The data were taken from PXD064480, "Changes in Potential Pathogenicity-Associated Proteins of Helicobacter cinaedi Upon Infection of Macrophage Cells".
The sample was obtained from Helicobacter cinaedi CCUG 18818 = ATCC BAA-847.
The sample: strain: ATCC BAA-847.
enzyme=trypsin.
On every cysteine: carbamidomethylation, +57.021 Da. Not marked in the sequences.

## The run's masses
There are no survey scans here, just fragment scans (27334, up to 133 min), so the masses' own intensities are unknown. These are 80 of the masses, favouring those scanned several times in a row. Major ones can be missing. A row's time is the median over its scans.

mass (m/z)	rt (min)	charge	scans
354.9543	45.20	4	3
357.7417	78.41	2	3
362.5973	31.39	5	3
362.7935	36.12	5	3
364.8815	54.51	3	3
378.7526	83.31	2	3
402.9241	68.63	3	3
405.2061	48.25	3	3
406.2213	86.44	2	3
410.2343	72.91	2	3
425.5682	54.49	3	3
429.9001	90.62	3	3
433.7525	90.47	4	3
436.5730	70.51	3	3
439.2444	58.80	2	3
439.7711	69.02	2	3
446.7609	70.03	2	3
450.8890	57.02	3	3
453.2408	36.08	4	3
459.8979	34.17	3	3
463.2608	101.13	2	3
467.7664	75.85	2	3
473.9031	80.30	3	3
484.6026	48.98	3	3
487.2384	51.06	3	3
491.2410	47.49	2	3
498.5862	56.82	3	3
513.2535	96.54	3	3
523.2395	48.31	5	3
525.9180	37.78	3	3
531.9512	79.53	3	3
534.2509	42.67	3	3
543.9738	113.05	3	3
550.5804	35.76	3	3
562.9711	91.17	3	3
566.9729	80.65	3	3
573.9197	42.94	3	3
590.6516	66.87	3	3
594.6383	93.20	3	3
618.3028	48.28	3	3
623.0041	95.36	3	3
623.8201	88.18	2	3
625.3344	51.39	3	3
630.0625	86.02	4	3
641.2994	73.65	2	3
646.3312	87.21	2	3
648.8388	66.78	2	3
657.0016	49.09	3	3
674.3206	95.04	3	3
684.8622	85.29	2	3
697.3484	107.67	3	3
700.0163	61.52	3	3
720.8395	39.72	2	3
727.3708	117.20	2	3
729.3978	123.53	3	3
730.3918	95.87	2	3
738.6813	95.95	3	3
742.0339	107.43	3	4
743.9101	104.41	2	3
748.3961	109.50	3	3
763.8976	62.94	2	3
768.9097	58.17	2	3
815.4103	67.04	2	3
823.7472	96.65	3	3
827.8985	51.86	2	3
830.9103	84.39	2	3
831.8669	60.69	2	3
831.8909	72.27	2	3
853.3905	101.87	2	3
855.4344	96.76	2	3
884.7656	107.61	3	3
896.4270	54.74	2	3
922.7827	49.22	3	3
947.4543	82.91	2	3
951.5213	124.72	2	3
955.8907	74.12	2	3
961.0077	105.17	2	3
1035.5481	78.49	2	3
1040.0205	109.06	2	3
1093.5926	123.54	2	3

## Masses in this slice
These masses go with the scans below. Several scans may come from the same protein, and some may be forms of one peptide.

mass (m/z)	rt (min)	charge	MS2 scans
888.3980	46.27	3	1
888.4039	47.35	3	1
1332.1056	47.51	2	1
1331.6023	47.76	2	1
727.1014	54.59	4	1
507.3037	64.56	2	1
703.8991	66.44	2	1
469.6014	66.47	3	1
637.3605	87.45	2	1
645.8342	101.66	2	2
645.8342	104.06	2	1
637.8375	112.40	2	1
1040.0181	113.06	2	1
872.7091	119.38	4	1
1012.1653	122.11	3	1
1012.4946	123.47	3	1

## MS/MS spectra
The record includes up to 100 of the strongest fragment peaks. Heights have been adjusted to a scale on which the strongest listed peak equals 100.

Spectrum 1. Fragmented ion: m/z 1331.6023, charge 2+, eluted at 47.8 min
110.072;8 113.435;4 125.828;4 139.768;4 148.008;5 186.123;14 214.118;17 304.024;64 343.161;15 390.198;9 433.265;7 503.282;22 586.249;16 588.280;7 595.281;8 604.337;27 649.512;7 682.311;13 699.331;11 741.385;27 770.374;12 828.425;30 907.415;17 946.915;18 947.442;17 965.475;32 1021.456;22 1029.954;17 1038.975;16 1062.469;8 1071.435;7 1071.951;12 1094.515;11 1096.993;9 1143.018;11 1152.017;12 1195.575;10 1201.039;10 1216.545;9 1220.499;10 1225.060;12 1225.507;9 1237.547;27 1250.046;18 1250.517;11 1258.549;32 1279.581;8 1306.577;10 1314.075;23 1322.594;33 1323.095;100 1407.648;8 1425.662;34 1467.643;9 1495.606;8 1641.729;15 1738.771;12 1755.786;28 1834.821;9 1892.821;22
Fragment annotation: 390.20 (y3), 503.28 (y4), 604.34 (y5), 741.39 (y6), 828.43 (y7), 965.48 (y8), 1094.52 (y9), 1195.58 (y10), 1425.66 (y12), 1641.73 (y14), 1755.79 (y15), 1892.82 (y16), 946.92 (y16^2), 1038.98 (y18^2), 1225.06 (y21^2), 214.12 (b2), 343.16 (b3), 586.25 (b5), 699.33 (b6), 770.37 (b7), 907.42 (b8), 1021.46 (b9), 1237.55 (b11), 1467.64 (b13), 1029.95 (b18^2), 1201.04 (b21^2), 1258.55 (b22^2), 1306.58 (y11-18), 1407.65 (y12-18), 1738.77 (y15-17), 1152.02 (y20-17^2), 1216.55 (y21-17^2), 682.31 (b6-17), 1220.50 (b11-17), 1071.95 (b19-17^2), 1250.05 (b22-17^2), 186.12 (a2), 1322.59 (p-18^2), 1323.10 (p-17^2), 110.07 (immonium H)
Peptide: NVEQDLAHNTDTETEHSHTLQDK (99%)

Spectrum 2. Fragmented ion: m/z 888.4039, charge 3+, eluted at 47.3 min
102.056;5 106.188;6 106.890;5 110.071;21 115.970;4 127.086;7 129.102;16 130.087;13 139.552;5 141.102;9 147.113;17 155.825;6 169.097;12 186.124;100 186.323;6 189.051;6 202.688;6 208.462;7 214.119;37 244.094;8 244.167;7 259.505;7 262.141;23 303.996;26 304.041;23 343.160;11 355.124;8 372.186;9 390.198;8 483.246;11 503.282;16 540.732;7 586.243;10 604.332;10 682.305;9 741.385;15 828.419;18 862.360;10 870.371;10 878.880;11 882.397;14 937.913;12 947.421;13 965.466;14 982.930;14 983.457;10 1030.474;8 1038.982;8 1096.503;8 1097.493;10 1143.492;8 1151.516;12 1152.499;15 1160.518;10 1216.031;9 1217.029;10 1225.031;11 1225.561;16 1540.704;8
Fragment annotation: 147.11 (y1), 262.14 (y2), 390.20 (y3), 503.28 (y4), 604.33 (y5), 741.39 (y6), 828.42 (y7), 965.47 (y8), 483.25 (y8^2), 1540.70 (y13), 1038.98 (y18^2), 1096.50 (y19^2), 1160.52 (y20^2), 1225.03 (y21^2), 214.12 (b2), 343.16 (b3), 586.24 (b5), 129.10 (y1-18), 130.09 (y1-17), 372.19 (y3-18), 937.91 (y16-18^2), 1030.47 (y18-17^2), 1151.52 (y20-18^2), 1216.03 (y21-18^2), 682.31 (b6-17), 186.12 (a2), 882.40 (p-17^3), 244.09 (int(QD)), 102.06 (immonium E), 110.07 (immonium H)
Peptide: NVEQDLAHNTDTETEHSHTLQDK with an M+1 precursor (95%)

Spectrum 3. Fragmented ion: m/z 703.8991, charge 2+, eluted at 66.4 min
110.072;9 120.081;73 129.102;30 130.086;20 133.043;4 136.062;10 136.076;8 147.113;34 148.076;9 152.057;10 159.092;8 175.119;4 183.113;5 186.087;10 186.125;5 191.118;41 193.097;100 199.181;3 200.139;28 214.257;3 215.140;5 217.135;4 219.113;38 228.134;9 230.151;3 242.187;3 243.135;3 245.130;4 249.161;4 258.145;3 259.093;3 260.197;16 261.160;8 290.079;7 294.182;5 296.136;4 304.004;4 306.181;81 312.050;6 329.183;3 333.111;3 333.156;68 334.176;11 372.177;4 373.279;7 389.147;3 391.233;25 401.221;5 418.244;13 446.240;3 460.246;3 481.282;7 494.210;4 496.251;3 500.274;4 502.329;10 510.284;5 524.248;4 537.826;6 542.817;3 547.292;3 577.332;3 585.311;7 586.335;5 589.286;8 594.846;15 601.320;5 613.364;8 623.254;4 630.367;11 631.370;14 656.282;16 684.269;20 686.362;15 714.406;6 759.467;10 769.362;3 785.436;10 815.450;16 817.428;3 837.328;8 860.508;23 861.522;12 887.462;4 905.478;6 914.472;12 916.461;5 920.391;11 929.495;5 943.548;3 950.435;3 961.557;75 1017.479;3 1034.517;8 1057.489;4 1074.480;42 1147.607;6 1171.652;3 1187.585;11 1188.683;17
Fragment annotation: 147.11 (y1), 260.20 (y2), 373.28 (y3), 502.33 (y4), 631.37 (y5), 759.47 (y6), 860.51 (y7), 961.56 (y8), 481.28 (y8^2), 537.83 (y9^2), 1188.68 (y10), 594.85 (y10^2), 630.37 (y11^2), 219.11 (b2), 333.16 (b3), 446.24 (b4), 547.29 (b5), 905.48 (b8), 1034.52 (b9), 1147.61 (b10), 129.10 (y1-18), 130.09 (y1-17), 242.19 (y2-18), 613.36 (y5-18), 943.55 (y8-18), 1171.65 (y10-17), 586.34 (y10-17^2), 887.46 (b8-18), 1017.48 (b9-17), 191.12 (a2), 418.24 (a4), 186.09 (int(AN)), 200.14 (int(NI-28)), 215.14 (int(IT)), 228.13 (int(NI)), 230.15 (int(TK)), 243.14 (int(EL)), 258.15 (int(KE)), 259.09 (int(EE)), 329.18 (int(NIT)), 372.18 (int(EEL)), 500.27 (int(KEEL)), 120.08 (immonium F)
Peptide: FANITTKEELLK (99%)

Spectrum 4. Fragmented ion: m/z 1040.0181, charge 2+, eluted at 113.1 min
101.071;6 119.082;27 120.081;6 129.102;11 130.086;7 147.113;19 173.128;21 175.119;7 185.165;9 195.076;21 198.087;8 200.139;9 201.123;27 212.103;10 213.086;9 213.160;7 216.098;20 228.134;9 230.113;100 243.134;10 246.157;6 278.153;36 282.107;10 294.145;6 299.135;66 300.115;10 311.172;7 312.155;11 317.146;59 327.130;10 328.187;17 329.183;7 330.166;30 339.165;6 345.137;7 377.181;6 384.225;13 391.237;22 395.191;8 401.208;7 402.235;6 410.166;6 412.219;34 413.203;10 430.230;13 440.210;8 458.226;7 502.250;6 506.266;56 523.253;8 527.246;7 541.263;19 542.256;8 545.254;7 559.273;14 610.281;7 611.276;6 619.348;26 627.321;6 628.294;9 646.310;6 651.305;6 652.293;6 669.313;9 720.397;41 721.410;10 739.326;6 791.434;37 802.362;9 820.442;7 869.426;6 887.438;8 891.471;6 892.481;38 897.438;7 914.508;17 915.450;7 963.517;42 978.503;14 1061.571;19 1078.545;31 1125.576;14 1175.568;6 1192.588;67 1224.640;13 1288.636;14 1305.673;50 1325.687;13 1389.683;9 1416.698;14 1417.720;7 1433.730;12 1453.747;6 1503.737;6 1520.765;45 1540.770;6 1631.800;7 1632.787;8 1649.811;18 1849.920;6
Fragment annotation: 175.12 (y1), 246.16 (y2), 820.44 (y7), 891.47 (y8), 978.50 (y9), 1125.58 (y10), 1288.64 (y11), 1389.68 (y12), 213.16 (b2), 328.19 (b3), 914.51 (y9-64), 1061.57 (y10-64), 1224.64 (y11-64), 1325.69 (y12-64), 1453.75 (y13-64), 1540.77 (y14-64), 185.17 (a2), 101.07 (immonium Q), 120.08 (immonium F)
Peptide: VIDFSQTYFSASQM(ox)VIAR (90%)
Another precursor seems to contribute: TQSLESQLNNATATIDIMK, charge 2, m/z 1039.53; its peaks: 147.11 (y1), 230.11 (b2), 278.15 (y2), 317.15 (b3), 391.24 (y3), 430.23 (b4), 506.27 (y4), 559.27 (b5), 619.35 (y5), 720.40 (y6), 791.43 (y7), 892.48 (y8), 963.52 (y9)

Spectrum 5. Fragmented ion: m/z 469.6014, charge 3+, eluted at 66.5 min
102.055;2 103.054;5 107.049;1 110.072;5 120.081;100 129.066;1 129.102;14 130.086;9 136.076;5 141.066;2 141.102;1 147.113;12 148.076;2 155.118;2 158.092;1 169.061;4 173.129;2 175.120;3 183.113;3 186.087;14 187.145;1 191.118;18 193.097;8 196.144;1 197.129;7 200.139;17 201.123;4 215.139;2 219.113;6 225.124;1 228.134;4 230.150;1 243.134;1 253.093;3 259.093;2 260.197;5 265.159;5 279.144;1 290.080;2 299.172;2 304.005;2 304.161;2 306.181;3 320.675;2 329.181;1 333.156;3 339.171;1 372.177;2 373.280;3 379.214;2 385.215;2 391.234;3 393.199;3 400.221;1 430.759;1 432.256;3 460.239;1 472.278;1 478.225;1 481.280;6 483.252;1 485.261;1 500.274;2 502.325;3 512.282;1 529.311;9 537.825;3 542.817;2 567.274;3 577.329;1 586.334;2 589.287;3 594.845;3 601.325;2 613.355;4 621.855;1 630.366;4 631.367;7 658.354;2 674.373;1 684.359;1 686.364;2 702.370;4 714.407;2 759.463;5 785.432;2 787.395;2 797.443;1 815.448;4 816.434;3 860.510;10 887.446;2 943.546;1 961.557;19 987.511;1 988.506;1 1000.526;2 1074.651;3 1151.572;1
The same neutral mass as scan 3, at another charge and at about the same time. The peaks in common include scan 3's y5, y6, y7, y8, y8^2, y9^2, y10^2 and y11^2.
Fragment annotation: 147.11 (y1), 260.20 (y2), 373.28 (y3), 187.15 (y3^2), 502.33 (y4), 631.37 (y5), 759.46 (y6), 860.51 (y7), 430.76 (y7^2), 961.56 (y8), 481.28 (y8^2), 1074.65 (y9), 537.83 (y9^2), 594.85 (y10^2), 630.37 (y11^2), 219.11 (b2), 333.16 (b3), 129.10 (y1-18), 130.09 (y1-17), 613.36 (y5-18), 943.55 (y8-18), 472.28 (y8-18^2), 529.31 (y9-17^2), 586.33 (y10-17^2), 621.86 (y11-17^2), 191.12 (a2), 158.09 (int(AN-28)), 186.09 (int(AN)), 197.13 (int(IT-18)), 200.14 (int(NI-28)), 215.14 (int(IT)), 225.12 (int(EL-18)), 228.13 (int(NI)), 230.15 (int(TK)), 243.13 (int(EL)), 259.09 (int(EE)), 299.17 (int(ANI)), 329.18 (int(NIT)), 372.18 (int(EEL)), 400.22 (int(ANIT)), 460.24 (int(TTKE)), 485.26 (int(EELL)), 500.27 (int(KEEL)), 102.06 (immonium E), 120.08 (immonium F)
Peptide: FANITTKEELLK (99%)
Another precursor seems to contribute: QLDIDHYSLEEPKER, charge 4, m/z 468.73; its peaks: 175.12 (y1), 304.16 (y2), 432.26 (y3), 658.35 (y5), 787.40 (y6), 987.51 (y8)

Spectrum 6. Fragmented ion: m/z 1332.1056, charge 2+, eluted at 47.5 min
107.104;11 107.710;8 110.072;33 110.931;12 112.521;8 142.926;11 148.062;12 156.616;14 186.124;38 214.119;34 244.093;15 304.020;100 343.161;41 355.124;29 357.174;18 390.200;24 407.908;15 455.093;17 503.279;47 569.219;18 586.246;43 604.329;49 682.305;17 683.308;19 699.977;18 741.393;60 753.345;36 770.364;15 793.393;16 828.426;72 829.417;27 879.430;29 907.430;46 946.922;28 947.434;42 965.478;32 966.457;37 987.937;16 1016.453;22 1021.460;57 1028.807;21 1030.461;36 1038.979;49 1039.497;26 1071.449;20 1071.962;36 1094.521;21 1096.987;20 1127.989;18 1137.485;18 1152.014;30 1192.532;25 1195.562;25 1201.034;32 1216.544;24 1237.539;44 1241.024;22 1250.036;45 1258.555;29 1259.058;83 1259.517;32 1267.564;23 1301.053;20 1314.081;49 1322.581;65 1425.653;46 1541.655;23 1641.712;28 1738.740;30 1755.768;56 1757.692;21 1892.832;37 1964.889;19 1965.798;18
Fragment annotation: 390.20 (y3), 503.28 (y4), 604.33 (y5), 741.39 (y6), 828.43 (y7), 965.48 (y8), 1094.52 (y9), 1195.56 (y10), 1425.65 (y12), 1641.71 (y14), 1755.77 (y15), 1892.83 (y16), 946.92 (y16^2), 1038.98 (y18^2), 214.12 (b2), 343.16 (b3), 586.25 (b5), 770.36 (b7), 907.43 (b8), 1021.46 (b9), 1237.54 (b11), 1201.03 (b21^2), 1258.56 (b22^2), 1738.74 (y15-17), 1030.46 (y18-17^2), 1152.01 (y20-17^2), 1216.54 (y21-17^2), 569.22 (b5-17), 682.31 (b6-17), 753.35 (b7-17), 1071.45 (b19-18^2), 1071.96 (b19-17^2), 1127.99 (b20-18^2), 1192.53 (b21-17^2), 1250.04 (b22-17^2), 186.12 (a2), 879.43 (a8), 1322.58 (p-18^2), 244.09 (int(QD)), 357.17 (int(VEQ)), 110.07 (immonium H), 683.31 (b6-17 isotope), 1259.06 (b22^2 isotope)
Peptide: NVEQDLAHNTDTETEHSHTLQDK with an M+1 precursor (99%)

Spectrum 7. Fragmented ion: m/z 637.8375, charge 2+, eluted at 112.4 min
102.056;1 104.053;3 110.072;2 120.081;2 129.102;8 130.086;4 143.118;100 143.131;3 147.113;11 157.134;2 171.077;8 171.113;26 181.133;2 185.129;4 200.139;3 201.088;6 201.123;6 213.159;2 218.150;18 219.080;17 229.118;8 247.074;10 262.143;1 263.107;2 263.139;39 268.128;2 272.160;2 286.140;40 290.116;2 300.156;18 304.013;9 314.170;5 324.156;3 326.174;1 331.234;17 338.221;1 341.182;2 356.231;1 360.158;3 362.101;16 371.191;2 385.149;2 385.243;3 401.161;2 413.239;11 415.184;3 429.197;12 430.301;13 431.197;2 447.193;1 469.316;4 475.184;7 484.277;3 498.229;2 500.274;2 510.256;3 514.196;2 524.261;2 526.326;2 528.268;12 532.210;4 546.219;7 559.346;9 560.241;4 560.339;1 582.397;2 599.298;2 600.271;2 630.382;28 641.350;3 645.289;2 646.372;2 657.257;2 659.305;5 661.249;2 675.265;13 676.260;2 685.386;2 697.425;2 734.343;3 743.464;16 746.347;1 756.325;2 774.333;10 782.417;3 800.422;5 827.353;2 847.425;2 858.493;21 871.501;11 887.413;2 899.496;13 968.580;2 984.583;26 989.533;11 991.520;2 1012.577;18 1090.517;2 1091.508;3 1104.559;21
Fragment annotation: 147.11 (y1), 218.15 (y2), 331.23 (y3), 430.30 (y4), 559.35 (y5), 630.38 (y6), 743.46 (y7), 858.49 (y8), 989.53 (y9), 1104.56 (y10), 171.11 (b2), 286.14 (b3), 532.21 (b5), 645.29 (b6), 129.10 (y1-18), 130.09 (y1-17), 200.14 (y2-18), 201.12 (y2-17), 268.13 (b3-18), 514.20 (b5-18), 827.35 (b8-18), 143.12 (a2), 157.13 (int(IA-28)), 185.13 (int(IA)), 201.09 (int(AE)), 213.16 (int(VI)), 219.08 (int(DM-28)), 229.12 (int(ID)), 247.07 (int(DM)), 300.16 (int(DIA)), 314.17 (int(IAE)), 360.16 (int(IDM)), 362.10 (int(DMD)), 413.24 (int(IAEV)), 429.20 (int(DIAE)), 431.20 (int(MDIA)), 475.18 (int(IDMD)), 102.06 (immonium E), 104.05 (immonium M)
Peptide: GIDMDIAEVIAK (99%)

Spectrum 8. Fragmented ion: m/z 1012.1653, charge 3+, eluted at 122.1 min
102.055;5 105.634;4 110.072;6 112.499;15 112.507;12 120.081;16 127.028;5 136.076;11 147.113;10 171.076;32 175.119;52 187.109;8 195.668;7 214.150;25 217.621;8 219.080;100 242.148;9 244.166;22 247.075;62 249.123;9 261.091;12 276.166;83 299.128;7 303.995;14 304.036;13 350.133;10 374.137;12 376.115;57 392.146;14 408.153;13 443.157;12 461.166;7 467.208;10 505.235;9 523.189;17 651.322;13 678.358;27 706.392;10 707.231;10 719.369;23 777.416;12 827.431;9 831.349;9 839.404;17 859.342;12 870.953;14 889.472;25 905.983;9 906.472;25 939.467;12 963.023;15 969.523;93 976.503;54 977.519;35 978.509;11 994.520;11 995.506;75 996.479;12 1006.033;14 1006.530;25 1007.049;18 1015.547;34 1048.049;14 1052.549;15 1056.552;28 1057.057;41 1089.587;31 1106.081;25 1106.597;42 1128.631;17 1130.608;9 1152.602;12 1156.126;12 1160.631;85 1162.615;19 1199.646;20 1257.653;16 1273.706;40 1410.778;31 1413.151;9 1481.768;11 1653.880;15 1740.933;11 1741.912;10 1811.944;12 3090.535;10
Fragment annotation: 175.12 (y1), 276.17 (y2), 505.24 (y4), 719.37 (y6), 889.47 (y8), 976.50 (y9), 1089.59 (y10), 1160.63 (y11), 1273.71 (y12), 1410.78 (y13), 905.98 (y18^2), 1006.03 (y20^2), 1056.55 (y21^2), 1106.08 (y22^2), 247.08 (b2), 376.12 (b3), 523.19 (b4), 1048.05 (y21-17^2), 707.23 (b6-18), 219.08 (a2), 187.11 (int(SV)), 261.09 (int(ME)), 350.13 (int(FDS)), 374.14 (int(EFD-18)), 392.15 (int(EFD)), 102.06 (immonium E), 110.07 (immonium H), 120.08 (immonium F), 1006.53 (y20^2 isotope), 1057.06 (y21^2 isotope)
Peptide: DMEFDSVVTSLASGNAHIALSGLTINDTR (99%)

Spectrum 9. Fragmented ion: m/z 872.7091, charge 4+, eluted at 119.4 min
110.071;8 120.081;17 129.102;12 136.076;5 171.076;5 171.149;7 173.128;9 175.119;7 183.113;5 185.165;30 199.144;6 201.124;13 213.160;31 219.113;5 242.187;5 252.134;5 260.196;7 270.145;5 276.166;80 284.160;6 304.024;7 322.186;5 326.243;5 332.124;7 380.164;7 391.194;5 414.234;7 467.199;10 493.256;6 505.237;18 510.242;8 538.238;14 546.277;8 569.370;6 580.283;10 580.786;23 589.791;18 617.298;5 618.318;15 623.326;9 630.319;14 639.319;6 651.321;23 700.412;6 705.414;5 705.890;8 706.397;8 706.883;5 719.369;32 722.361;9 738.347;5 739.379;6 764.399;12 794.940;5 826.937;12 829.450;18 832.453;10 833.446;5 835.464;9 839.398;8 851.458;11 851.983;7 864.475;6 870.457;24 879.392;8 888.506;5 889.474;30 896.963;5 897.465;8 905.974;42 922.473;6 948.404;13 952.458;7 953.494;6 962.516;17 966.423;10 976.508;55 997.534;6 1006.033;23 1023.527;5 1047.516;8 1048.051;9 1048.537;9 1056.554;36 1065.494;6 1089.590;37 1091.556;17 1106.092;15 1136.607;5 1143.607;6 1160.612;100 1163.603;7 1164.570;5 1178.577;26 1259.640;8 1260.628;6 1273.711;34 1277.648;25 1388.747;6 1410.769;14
Compared with scan 8, the neutral mass is about 453.33 Da heavier. Recurring here: that scan's y8, y10, y12, y13, y18^2, y20^2, y21^2 and y22^2. Shifted by that mass: that scan's b2 to 700.41 (b6 here), b3 to 829.45 (b7 here), b4 to 976.51 (b8 here).
Fragment annotation: 175.12 (y1), 276.17 (y2), 391.19 (y3), 505.24 (y4), 618.32 (y5), 719.37 (y6), 832.45 (y7), 889.47 (y8), 1089.59 (y10), 1273.71 (y12), 1410.77 (y13), 705.89 (y13^2), 826.94 (y16^2), 870.46 (y17^2), 905.97 (y18^2), 962.52 (y19^2), 1006.03 (y20^2), 1056.55 (y21^2), 1106.09 (y22^2), 213.16 (b2), 326.24 (b3), 569.37 (b5), 700.41 (b6), 829.45 (b7), 976.51 (b8), 1091.56 (b9), 546.28 (b9^2), 1178.58 (b10), 589.79 (b10^2), 1277.65 (b11), 639.32 (b11^2), 739.38 (b13^2), 1143.61 (y11-17), 896.96 (y18-18^2), 897.47 (y18-17^2), 1048.05 (y21-17^2), 580.79 (b10-18^2), 1259.64 (b11-18), 1260.63 (b11-17), 630.32 (b11-18^2), 185.17 (a2), 171.15 (int(VV-28)), 173.13 (int(VT-28)), 183.11 (int(VT-18)), 199.14 (int(VV)), 201.12 (int(VT)), 242.19 (int(IK)), 322.19 (int(AHI)), 110.07 (immonium H), 120.08 (immonium F), 706.40 (y13^2 isotope)
Peptide: LVIKDMEFDSVVTSLASGNAHIALSGLTINDTR (99%)

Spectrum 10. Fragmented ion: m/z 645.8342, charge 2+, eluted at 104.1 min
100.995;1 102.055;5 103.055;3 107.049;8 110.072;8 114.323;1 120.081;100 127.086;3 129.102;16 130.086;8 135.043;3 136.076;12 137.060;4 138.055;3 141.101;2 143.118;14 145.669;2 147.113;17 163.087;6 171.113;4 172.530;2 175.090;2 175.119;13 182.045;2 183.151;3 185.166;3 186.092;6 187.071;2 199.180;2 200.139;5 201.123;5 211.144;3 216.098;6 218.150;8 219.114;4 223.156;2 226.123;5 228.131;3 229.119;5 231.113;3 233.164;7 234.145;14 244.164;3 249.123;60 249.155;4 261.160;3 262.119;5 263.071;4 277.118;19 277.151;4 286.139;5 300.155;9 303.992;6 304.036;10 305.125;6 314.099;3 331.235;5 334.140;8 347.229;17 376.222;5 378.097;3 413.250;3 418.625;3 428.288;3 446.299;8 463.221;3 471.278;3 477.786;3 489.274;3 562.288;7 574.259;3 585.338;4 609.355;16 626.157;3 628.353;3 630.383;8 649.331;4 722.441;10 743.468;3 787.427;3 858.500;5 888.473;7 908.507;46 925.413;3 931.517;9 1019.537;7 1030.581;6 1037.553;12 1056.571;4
Against scan 7, the neutral mass is about 15.99 Da heavier. Shared peaks include scan 7's b2, b3, y1, y2, y3, y6, y7 and y8.
Fragment annotation: 147.11 (y1), 218.15 (y2), 331.24 (y3), 630.38 (y6), 743.47 (y7), 858.50 (y8), 171.11 (b2), 286.14 (b3), 129.10 (y1-18), 130.09 (y1-17), 200.14 (y2-18), 201.12 (y2-17), 143.12 (a2), 102.06 (immonium E)
Peptide: GIDM(ox)DIAEVIAK (90%)

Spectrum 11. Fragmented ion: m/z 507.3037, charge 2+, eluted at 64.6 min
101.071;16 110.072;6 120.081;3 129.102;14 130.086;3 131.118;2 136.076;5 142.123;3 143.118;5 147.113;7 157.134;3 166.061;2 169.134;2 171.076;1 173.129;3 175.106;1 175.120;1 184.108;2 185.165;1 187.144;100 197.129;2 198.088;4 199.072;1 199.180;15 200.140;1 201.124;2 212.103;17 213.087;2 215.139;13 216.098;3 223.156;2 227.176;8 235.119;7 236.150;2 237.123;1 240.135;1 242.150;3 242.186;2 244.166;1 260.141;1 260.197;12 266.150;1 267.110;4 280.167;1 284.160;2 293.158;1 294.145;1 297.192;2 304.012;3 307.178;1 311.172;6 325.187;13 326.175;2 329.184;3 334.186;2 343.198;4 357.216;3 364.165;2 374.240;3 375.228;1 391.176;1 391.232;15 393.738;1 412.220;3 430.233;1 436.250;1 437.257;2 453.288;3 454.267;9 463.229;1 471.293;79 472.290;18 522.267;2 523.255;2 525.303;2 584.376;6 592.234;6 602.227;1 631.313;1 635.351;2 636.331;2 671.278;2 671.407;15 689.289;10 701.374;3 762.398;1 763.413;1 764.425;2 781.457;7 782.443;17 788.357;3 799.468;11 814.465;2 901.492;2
Fragment annotation: 147.11 (y1), 260.20 (y2), 374.24 (y3), 471.29 (y4), 236.15 (y4^2), 584.38 (y5), 671.41 (y6), 799.47 (y7), 215.14 (b2), 343.20 (b3), 430.23 (b4), 129.10 (y1-18), 130.09 (y1-17), 242.19 (y2-18), 357.22 (y3-17), 454.27 (y4-17), 781.46 (y7-18), 782.44 (y7-17), 391.23 (y7-18^2), 197.13 (b2-18), 325.19 (b3-18), 326.18 (b3-17), 412.22 (b4-18), 525.30 (b5-18), 187.14 (a2), 173.13 (int(SI-28)), 184.11 (int(PN-28)), 198.09 (int(QS-18)), 201.12 (int(SI)), 212.10 (int(PN)), 216.10 (int(QS)), 242.15 (int(LQ)), 311.17 (int(LQS-18)), 329.18 (int(LQS)), 101.07 (immonium Q)
Peptide: TLQSIPNLK (99%)

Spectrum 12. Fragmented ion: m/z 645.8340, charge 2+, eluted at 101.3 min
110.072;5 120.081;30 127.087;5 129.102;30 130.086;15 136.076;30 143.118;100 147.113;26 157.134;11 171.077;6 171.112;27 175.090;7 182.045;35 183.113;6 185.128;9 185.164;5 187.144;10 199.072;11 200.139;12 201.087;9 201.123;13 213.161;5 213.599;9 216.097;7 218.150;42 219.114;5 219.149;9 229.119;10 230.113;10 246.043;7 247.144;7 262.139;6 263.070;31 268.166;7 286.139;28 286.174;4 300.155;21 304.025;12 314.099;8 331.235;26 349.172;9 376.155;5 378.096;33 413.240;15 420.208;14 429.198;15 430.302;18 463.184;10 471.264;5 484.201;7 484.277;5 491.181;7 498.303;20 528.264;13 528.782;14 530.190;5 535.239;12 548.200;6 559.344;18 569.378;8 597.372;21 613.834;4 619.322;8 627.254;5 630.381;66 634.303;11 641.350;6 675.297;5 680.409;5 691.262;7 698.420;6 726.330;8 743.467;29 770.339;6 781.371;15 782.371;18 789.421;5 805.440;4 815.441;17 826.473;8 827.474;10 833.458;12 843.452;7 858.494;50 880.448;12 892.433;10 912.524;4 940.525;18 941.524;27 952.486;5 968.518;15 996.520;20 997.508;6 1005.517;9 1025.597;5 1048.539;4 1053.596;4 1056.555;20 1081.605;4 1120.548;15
The same precursor as scan 10, but 3 min earlier. The peaks in common include scan 10's b2, b3, y1, y2, y3, y6, y7 and y8.
Fragment annotation: 147.11 (y1), 218.15 (y2), 331.24 (y3), 430.30 (y4), 559.34 (y5), 630.38 (y6), 743.47 (y7), 858.49 (y8), 1120.55 (y10), 171.11 (b2), 286.14 (b3), 548.20 (b5), 129.10 (y1-18), 130.09 (y1-17), 200.14 (y2-18), 201.12 (y2-17), 941.52 (y9-64), 1056.56 (y10-64), 484.20 (b5-64), 530.19 (b5-18), 143.12 (a2), 613.83 (p-64^2), 300.16 (int(DIA)), 376.16 (int(IDM(ox))), 378.10 (int(DM(ox)D)), 413.24 (int(IAEV)), 429.20 (int(DIAE)), 491.18 (int(IDM(ox)D))
Peptide: GIDM(ox)DIAEVIAK (99%)

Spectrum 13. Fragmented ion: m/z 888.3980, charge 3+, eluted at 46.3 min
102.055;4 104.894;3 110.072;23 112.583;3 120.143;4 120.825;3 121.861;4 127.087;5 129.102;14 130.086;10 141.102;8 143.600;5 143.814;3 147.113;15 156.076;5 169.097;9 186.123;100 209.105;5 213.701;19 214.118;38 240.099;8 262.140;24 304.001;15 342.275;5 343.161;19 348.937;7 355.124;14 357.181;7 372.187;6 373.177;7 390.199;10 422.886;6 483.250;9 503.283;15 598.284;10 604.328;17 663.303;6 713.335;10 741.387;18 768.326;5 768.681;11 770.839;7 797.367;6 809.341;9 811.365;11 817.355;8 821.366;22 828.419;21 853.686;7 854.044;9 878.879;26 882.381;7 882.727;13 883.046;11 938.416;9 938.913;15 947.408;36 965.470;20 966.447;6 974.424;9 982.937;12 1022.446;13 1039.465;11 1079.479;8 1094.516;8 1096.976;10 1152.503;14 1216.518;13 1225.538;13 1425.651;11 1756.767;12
Compared with scan 1, this peptide measures about 0.98 Da heavier. The peaks in common include scan 1's y3, y4, y5, y6, y7, y8, y9 and y12. Moved by the same mass, divided by the ion's charge: scan 1's b9 to 1022.45, y15 to 1756.77, y16^2 to 947.41, y18^2 to 1039.47, y21^2 to 1225.54.
Fragment annotation: 147.11 (y1), 262.14 (y2), 390.20 (y3), 503.28 (y4), 604.33 (y5), 741.39 (y6), 828.42 (y7), 965.47 (y8), 483.25 (y8^2), 1094.52 (y9), 598.28 (y10^2), 1425.65 (y12), 713.34 (y12^2), 770.84 (y13^2), 821.37 (y14^2), 1756.77 (y15), 878.88 (y15^2), 947.41 (y16^2), 982.94 (y17^2), 1039.47 (y18^2), 1096.98 (y19^2), 1225.54 (y21^2), 817.36 (y21^3), 214.12 (b2), 343.16 (b3), 1022.45 (b9), 129.10 (y1-18), 130.09 (y1-17), 372.19 (y3-18), 373.18 (y3-17), 938.42 (y16-18^2), 938.91 (y16-17^2), 974.42 (y17-17^2), 1152.50 (y20-17^2), 1216.52 (y21-18^2), 186.12 (a2), 882.38 (p-18^3), 882.73 (p-17^3), 102.06 (immonium E), 110.07 (immonium H)
Peptide: NVEQDLAHN(deam)TDTETEHSHTLQDK (99%)

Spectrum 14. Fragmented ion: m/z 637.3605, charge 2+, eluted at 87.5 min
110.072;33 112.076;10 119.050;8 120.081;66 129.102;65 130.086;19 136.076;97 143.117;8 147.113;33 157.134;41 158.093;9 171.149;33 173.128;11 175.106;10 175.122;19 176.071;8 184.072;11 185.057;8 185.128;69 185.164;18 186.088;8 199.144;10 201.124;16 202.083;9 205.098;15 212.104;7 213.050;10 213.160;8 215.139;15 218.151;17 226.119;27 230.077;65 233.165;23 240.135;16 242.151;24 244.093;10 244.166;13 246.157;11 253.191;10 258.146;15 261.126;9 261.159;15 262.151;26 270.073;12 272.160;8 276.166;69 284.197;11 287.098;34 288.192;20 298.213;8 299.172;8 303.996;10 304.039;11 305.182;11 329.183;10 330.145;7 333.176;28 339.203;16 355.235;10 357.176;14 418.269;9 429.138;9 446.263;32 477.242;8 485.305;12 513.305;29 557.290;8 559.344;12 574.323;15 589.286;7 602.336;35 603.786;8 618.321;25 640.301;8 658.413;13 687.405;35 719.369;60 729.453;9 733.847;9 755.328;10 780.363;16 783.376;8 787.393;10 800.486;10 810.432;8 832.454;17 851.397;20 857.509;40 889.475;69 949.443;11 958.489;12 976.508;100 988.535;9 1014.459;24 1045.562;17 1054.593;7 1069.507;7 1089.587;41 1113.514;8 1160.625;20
Compared with scan 8, the neutral mass is about 1760.77 Da lighter. The peaks in common include scan 8's y1, y2, y6, y8, y9, y10 and y11.
Fragment annotation: 175.12 (y1), 276.17 (y2), 618.32 (y5), 719.37 (y6), 832.45 (y7), 889.48 (y8), 976.51 (y9), 1089.59 (y10), 1160.63 (y11), 185.13 (b2), 298.21 (b3), 158.09 (y1-17), 958.49 (y9-18), 157.13 (a2), 240.14 (int(LSG-18)), 258.15 (int(LSG)), 272.16 (int(ALS)), 329.18 (int(TIN))
Peptide: IALSGLTINDTR (99%)

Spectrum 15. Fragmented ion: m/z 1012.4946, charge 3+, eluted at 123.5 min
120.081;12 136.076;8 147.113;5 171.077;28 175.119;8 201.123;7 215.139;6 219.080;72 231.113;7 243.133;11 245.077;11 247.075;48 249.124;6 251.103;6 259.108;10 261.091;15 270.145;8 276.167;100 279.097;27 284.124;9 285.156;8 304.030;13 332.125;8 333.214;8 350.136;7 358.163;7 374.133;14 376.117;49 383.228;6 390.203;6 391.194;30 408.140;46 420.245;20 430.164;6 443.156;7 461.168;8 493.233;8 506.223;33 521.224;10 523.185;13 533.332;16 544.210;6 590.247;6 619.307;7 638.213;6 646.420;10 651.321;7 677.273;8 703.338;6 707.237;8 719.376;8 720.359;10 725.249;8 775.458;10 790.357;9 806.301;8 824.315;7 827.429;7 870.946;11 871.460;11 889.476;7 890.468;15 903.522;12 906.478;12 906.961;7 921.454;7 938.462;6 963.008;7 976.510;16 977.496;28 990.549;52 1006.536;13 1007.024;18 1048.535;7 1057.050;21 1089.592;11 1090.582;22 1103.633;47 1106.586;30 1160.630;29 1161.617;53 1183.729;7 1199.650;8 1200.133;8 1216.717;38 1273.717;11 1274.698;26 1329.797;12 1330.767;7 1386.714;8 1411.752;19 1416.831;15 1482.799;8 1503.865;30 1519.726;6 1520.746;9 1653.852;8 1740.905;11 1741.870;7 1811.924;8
Against scan 8, this peptide measures about 0.99 Da heavier. Shared peaks include that scan's b2, b3, b4, y1 and y2. Shifted by that mass: that scan's y4 to 506.22, y6 to 720.36, y8 to 890.47, y9 to 977.50, y10 to 1090.58.
Fragment annotation: 175.12 (y1), 276.17 (y2), 391.19 (y3), 506.22 (y4), 619.31 (y5), 720.36 (y6), 890.47 (y8), 977.50 (y9), 1090.58 (y10), 1161.62 (y11), 1274.70 (y12), 1411.75 (y13), 1482.80 (y14), 1653.85 (y16), 827.43 (y16^2), 1740.91 (y17), 870.95 (y17^2), 1811.92 (y18), 906.48 (y18^2), 963.01 (y19^2), 1006.54 (y20^2), 1057.05 (y21^2), 1106.59 (y22^2), 1199.65 (y24^2), 247.08 (b2), 376.12 (b3), 523.19 (b4), 638.21 (b5), 725.25 (b6), 824.32 (b7), 703.34 (y6-17), 1048.54 (y21-17^2), 1386.71 (y27-17^2), 707.24 (b6-18), 806.30 (b7-18), 219.08 (a2), 201.12 (int(VT)), 215.14 (int(LT)), 261.09 (int(ME)), 332.13 (int(FDS-18)), 350.14 (int(FDS)), 120.08 (immonium F)
Peptide: DMEFDSVVTSLASGNAHIALSGLTIN(deam)DTR (99%)

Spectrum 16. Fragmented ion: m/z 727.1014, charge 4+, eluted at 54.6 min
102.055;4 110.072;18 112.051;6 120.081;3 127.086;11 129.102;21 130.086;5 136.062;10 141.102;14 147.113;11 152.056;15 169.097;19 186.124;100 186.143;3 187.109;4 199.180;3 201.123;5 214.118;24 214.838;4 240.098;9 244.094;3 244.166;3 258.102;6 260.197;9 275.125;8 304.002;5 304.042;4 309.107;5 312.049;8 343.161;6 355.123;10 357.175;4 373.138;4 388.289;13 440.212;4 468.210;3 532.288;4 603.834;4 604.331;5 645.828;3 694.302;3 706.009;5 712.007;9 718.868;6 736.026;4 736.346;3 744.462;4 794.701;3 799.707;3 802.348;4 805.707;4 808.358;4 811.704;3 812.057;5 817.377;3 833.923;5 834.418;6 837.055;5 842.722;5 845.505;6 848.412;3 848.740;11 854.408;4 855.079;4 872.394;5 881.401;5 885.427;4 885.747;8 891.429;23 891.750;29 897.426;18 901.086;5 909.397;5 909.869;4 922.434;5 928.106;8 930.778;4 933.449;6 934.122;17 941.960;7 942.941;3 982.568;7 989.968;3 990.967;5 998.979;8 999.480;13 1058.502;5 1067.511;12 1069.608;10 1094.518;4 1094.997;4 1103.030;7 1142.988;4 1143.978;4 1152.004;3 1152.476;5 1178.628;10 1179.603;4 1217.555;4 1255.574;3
Fragment annotation: 147.11 (y1), 260.20 (y2), 388.29 (y3), 744.46 (y6), 845.51 (y7), 982.57 (y8), 1069.61 (y9), 603.83 (y10^2), 833.92 (y14^2), 891.43 (y15^2), 941.96 (y16^2), 998.98 (y17^2), 1067.51 (y18^2), 712.01 (y18^3), 1103.03 (y19^2), 854.41 (y22^3), 897.43 (y23^3), 214.12 (b2), 343.16 (b3), 129.10 (y1-18), 130.09 (y1-17), 933.45 (y16-17^2), 989.97 (y17-18^2), 1058.50 (y18-18^2), 1094.52 (y19-17^2), 186.12 (a2), 244.09 (int(QD)), 355.12 (int(EQD-18)), 357.18 (int(VEQ)), 373.14 (int(EQD)), 102.06 (immonium E), 110.07 (immonium H), 604.33 (y10^2 isotope), 834.42 (y14^2 isotope), 999.48 (y17^2 isotope)
Peptide: NVEQDLAHNTDTETEHSHTLQDKLK with an M+2 precursor (99%)

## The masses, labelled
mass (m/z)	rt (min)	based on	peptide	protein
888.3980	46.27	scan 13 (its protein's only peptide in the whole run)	NVEQDLAHN(deam)TDTETEHSHTLQDK	cdsA (rests on one peptide)
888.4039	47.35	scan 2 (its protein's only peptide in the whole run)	NVEQDLAHNTDTETEHSHTLQDK with an M+1 precursor	cdsA (rests on one peptide)
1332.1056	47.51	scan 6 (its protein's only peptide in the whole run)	NVEQDLAHNTDTETEHSHTLQDK with an M+1 precursor	cdsA (rests on one peptide)
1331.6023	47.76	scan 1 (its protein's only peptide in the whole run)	NVEQDLAHNTDTETEHSHTLQDK	cdsA (rests on one peptide)
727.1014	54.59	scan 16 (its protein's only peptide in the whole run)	NVEQDLAHNTDTETEHSHTLQDKLK with an M+2 precursor	cdsA (rests on one peptide)
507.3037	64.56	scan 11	TLQSIPNLK	Arginine-binding periplasmic protein (A0AAI8MNC8)
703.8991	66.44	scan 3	FANITTKEELLK	Arginine-binding periplasmic protein (A0AAI8MNC8)
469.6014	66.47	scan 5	FANITTKEELLK	Arginine-binding periplasmic protein (A0AAI8MNC8)
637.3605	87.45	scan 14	IALSGLTINDTR	Arginine-binding periplasmic protein (A0AAI8MNC8)
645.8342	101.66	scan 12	GIDM(ox)DIAEVIAK	Arginine-binding periplasmic protein (A0AAI8MNC8)
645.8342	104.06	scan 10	GIDM(ox)DIAEVIAK	Arginine-binding periplasmic protein (A0AAI8MNC8)
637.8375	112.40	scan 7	GIDMDIAEVIAK	Arginine-binding periplasmic protein (A0AAI8MNC8)
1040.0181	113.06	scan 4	VIDFSQTYFSASQM(ox)VIAR	Arginine-binding periplasmic protein (A0AAI8MNC8)
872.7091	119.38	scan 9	LVIKDMEFDSVVTSLASGNAHIALSGLTINDTR	Arginine-binding periplasmic protein (A0AAI8MNC8)
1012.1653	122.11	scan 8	DMEFDSVVTSLASGNAHIALSGLTINDTR	Arginine-binding periplasmic protein (A0AAI8MNC8)
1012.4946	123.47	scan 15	DMEFDSVVTSLASGNAHIALSGLTIN(deam)DTR	Arginine-binding periplasmic protein (A0AAI8MNC8)

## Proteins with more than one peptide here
- Scans 1, 2, 6, 13 and 16: 2 peptides of Phosphatidate cytidylyltransferase (cdsA, A0AAI8MPL8). These scans cover residues 44-68 of its 332 residues.
- Scans 3, 4, 5, 7, 8, 9, 10, 11, 12, 14 and 15: 7 peptides of Arginine-binding periplasmic protein (HCBAA847_0854, A0AAI8MNC8). These scans cover residues 62-73, 79-111, 114-131 and 137-157 of its 274 residues.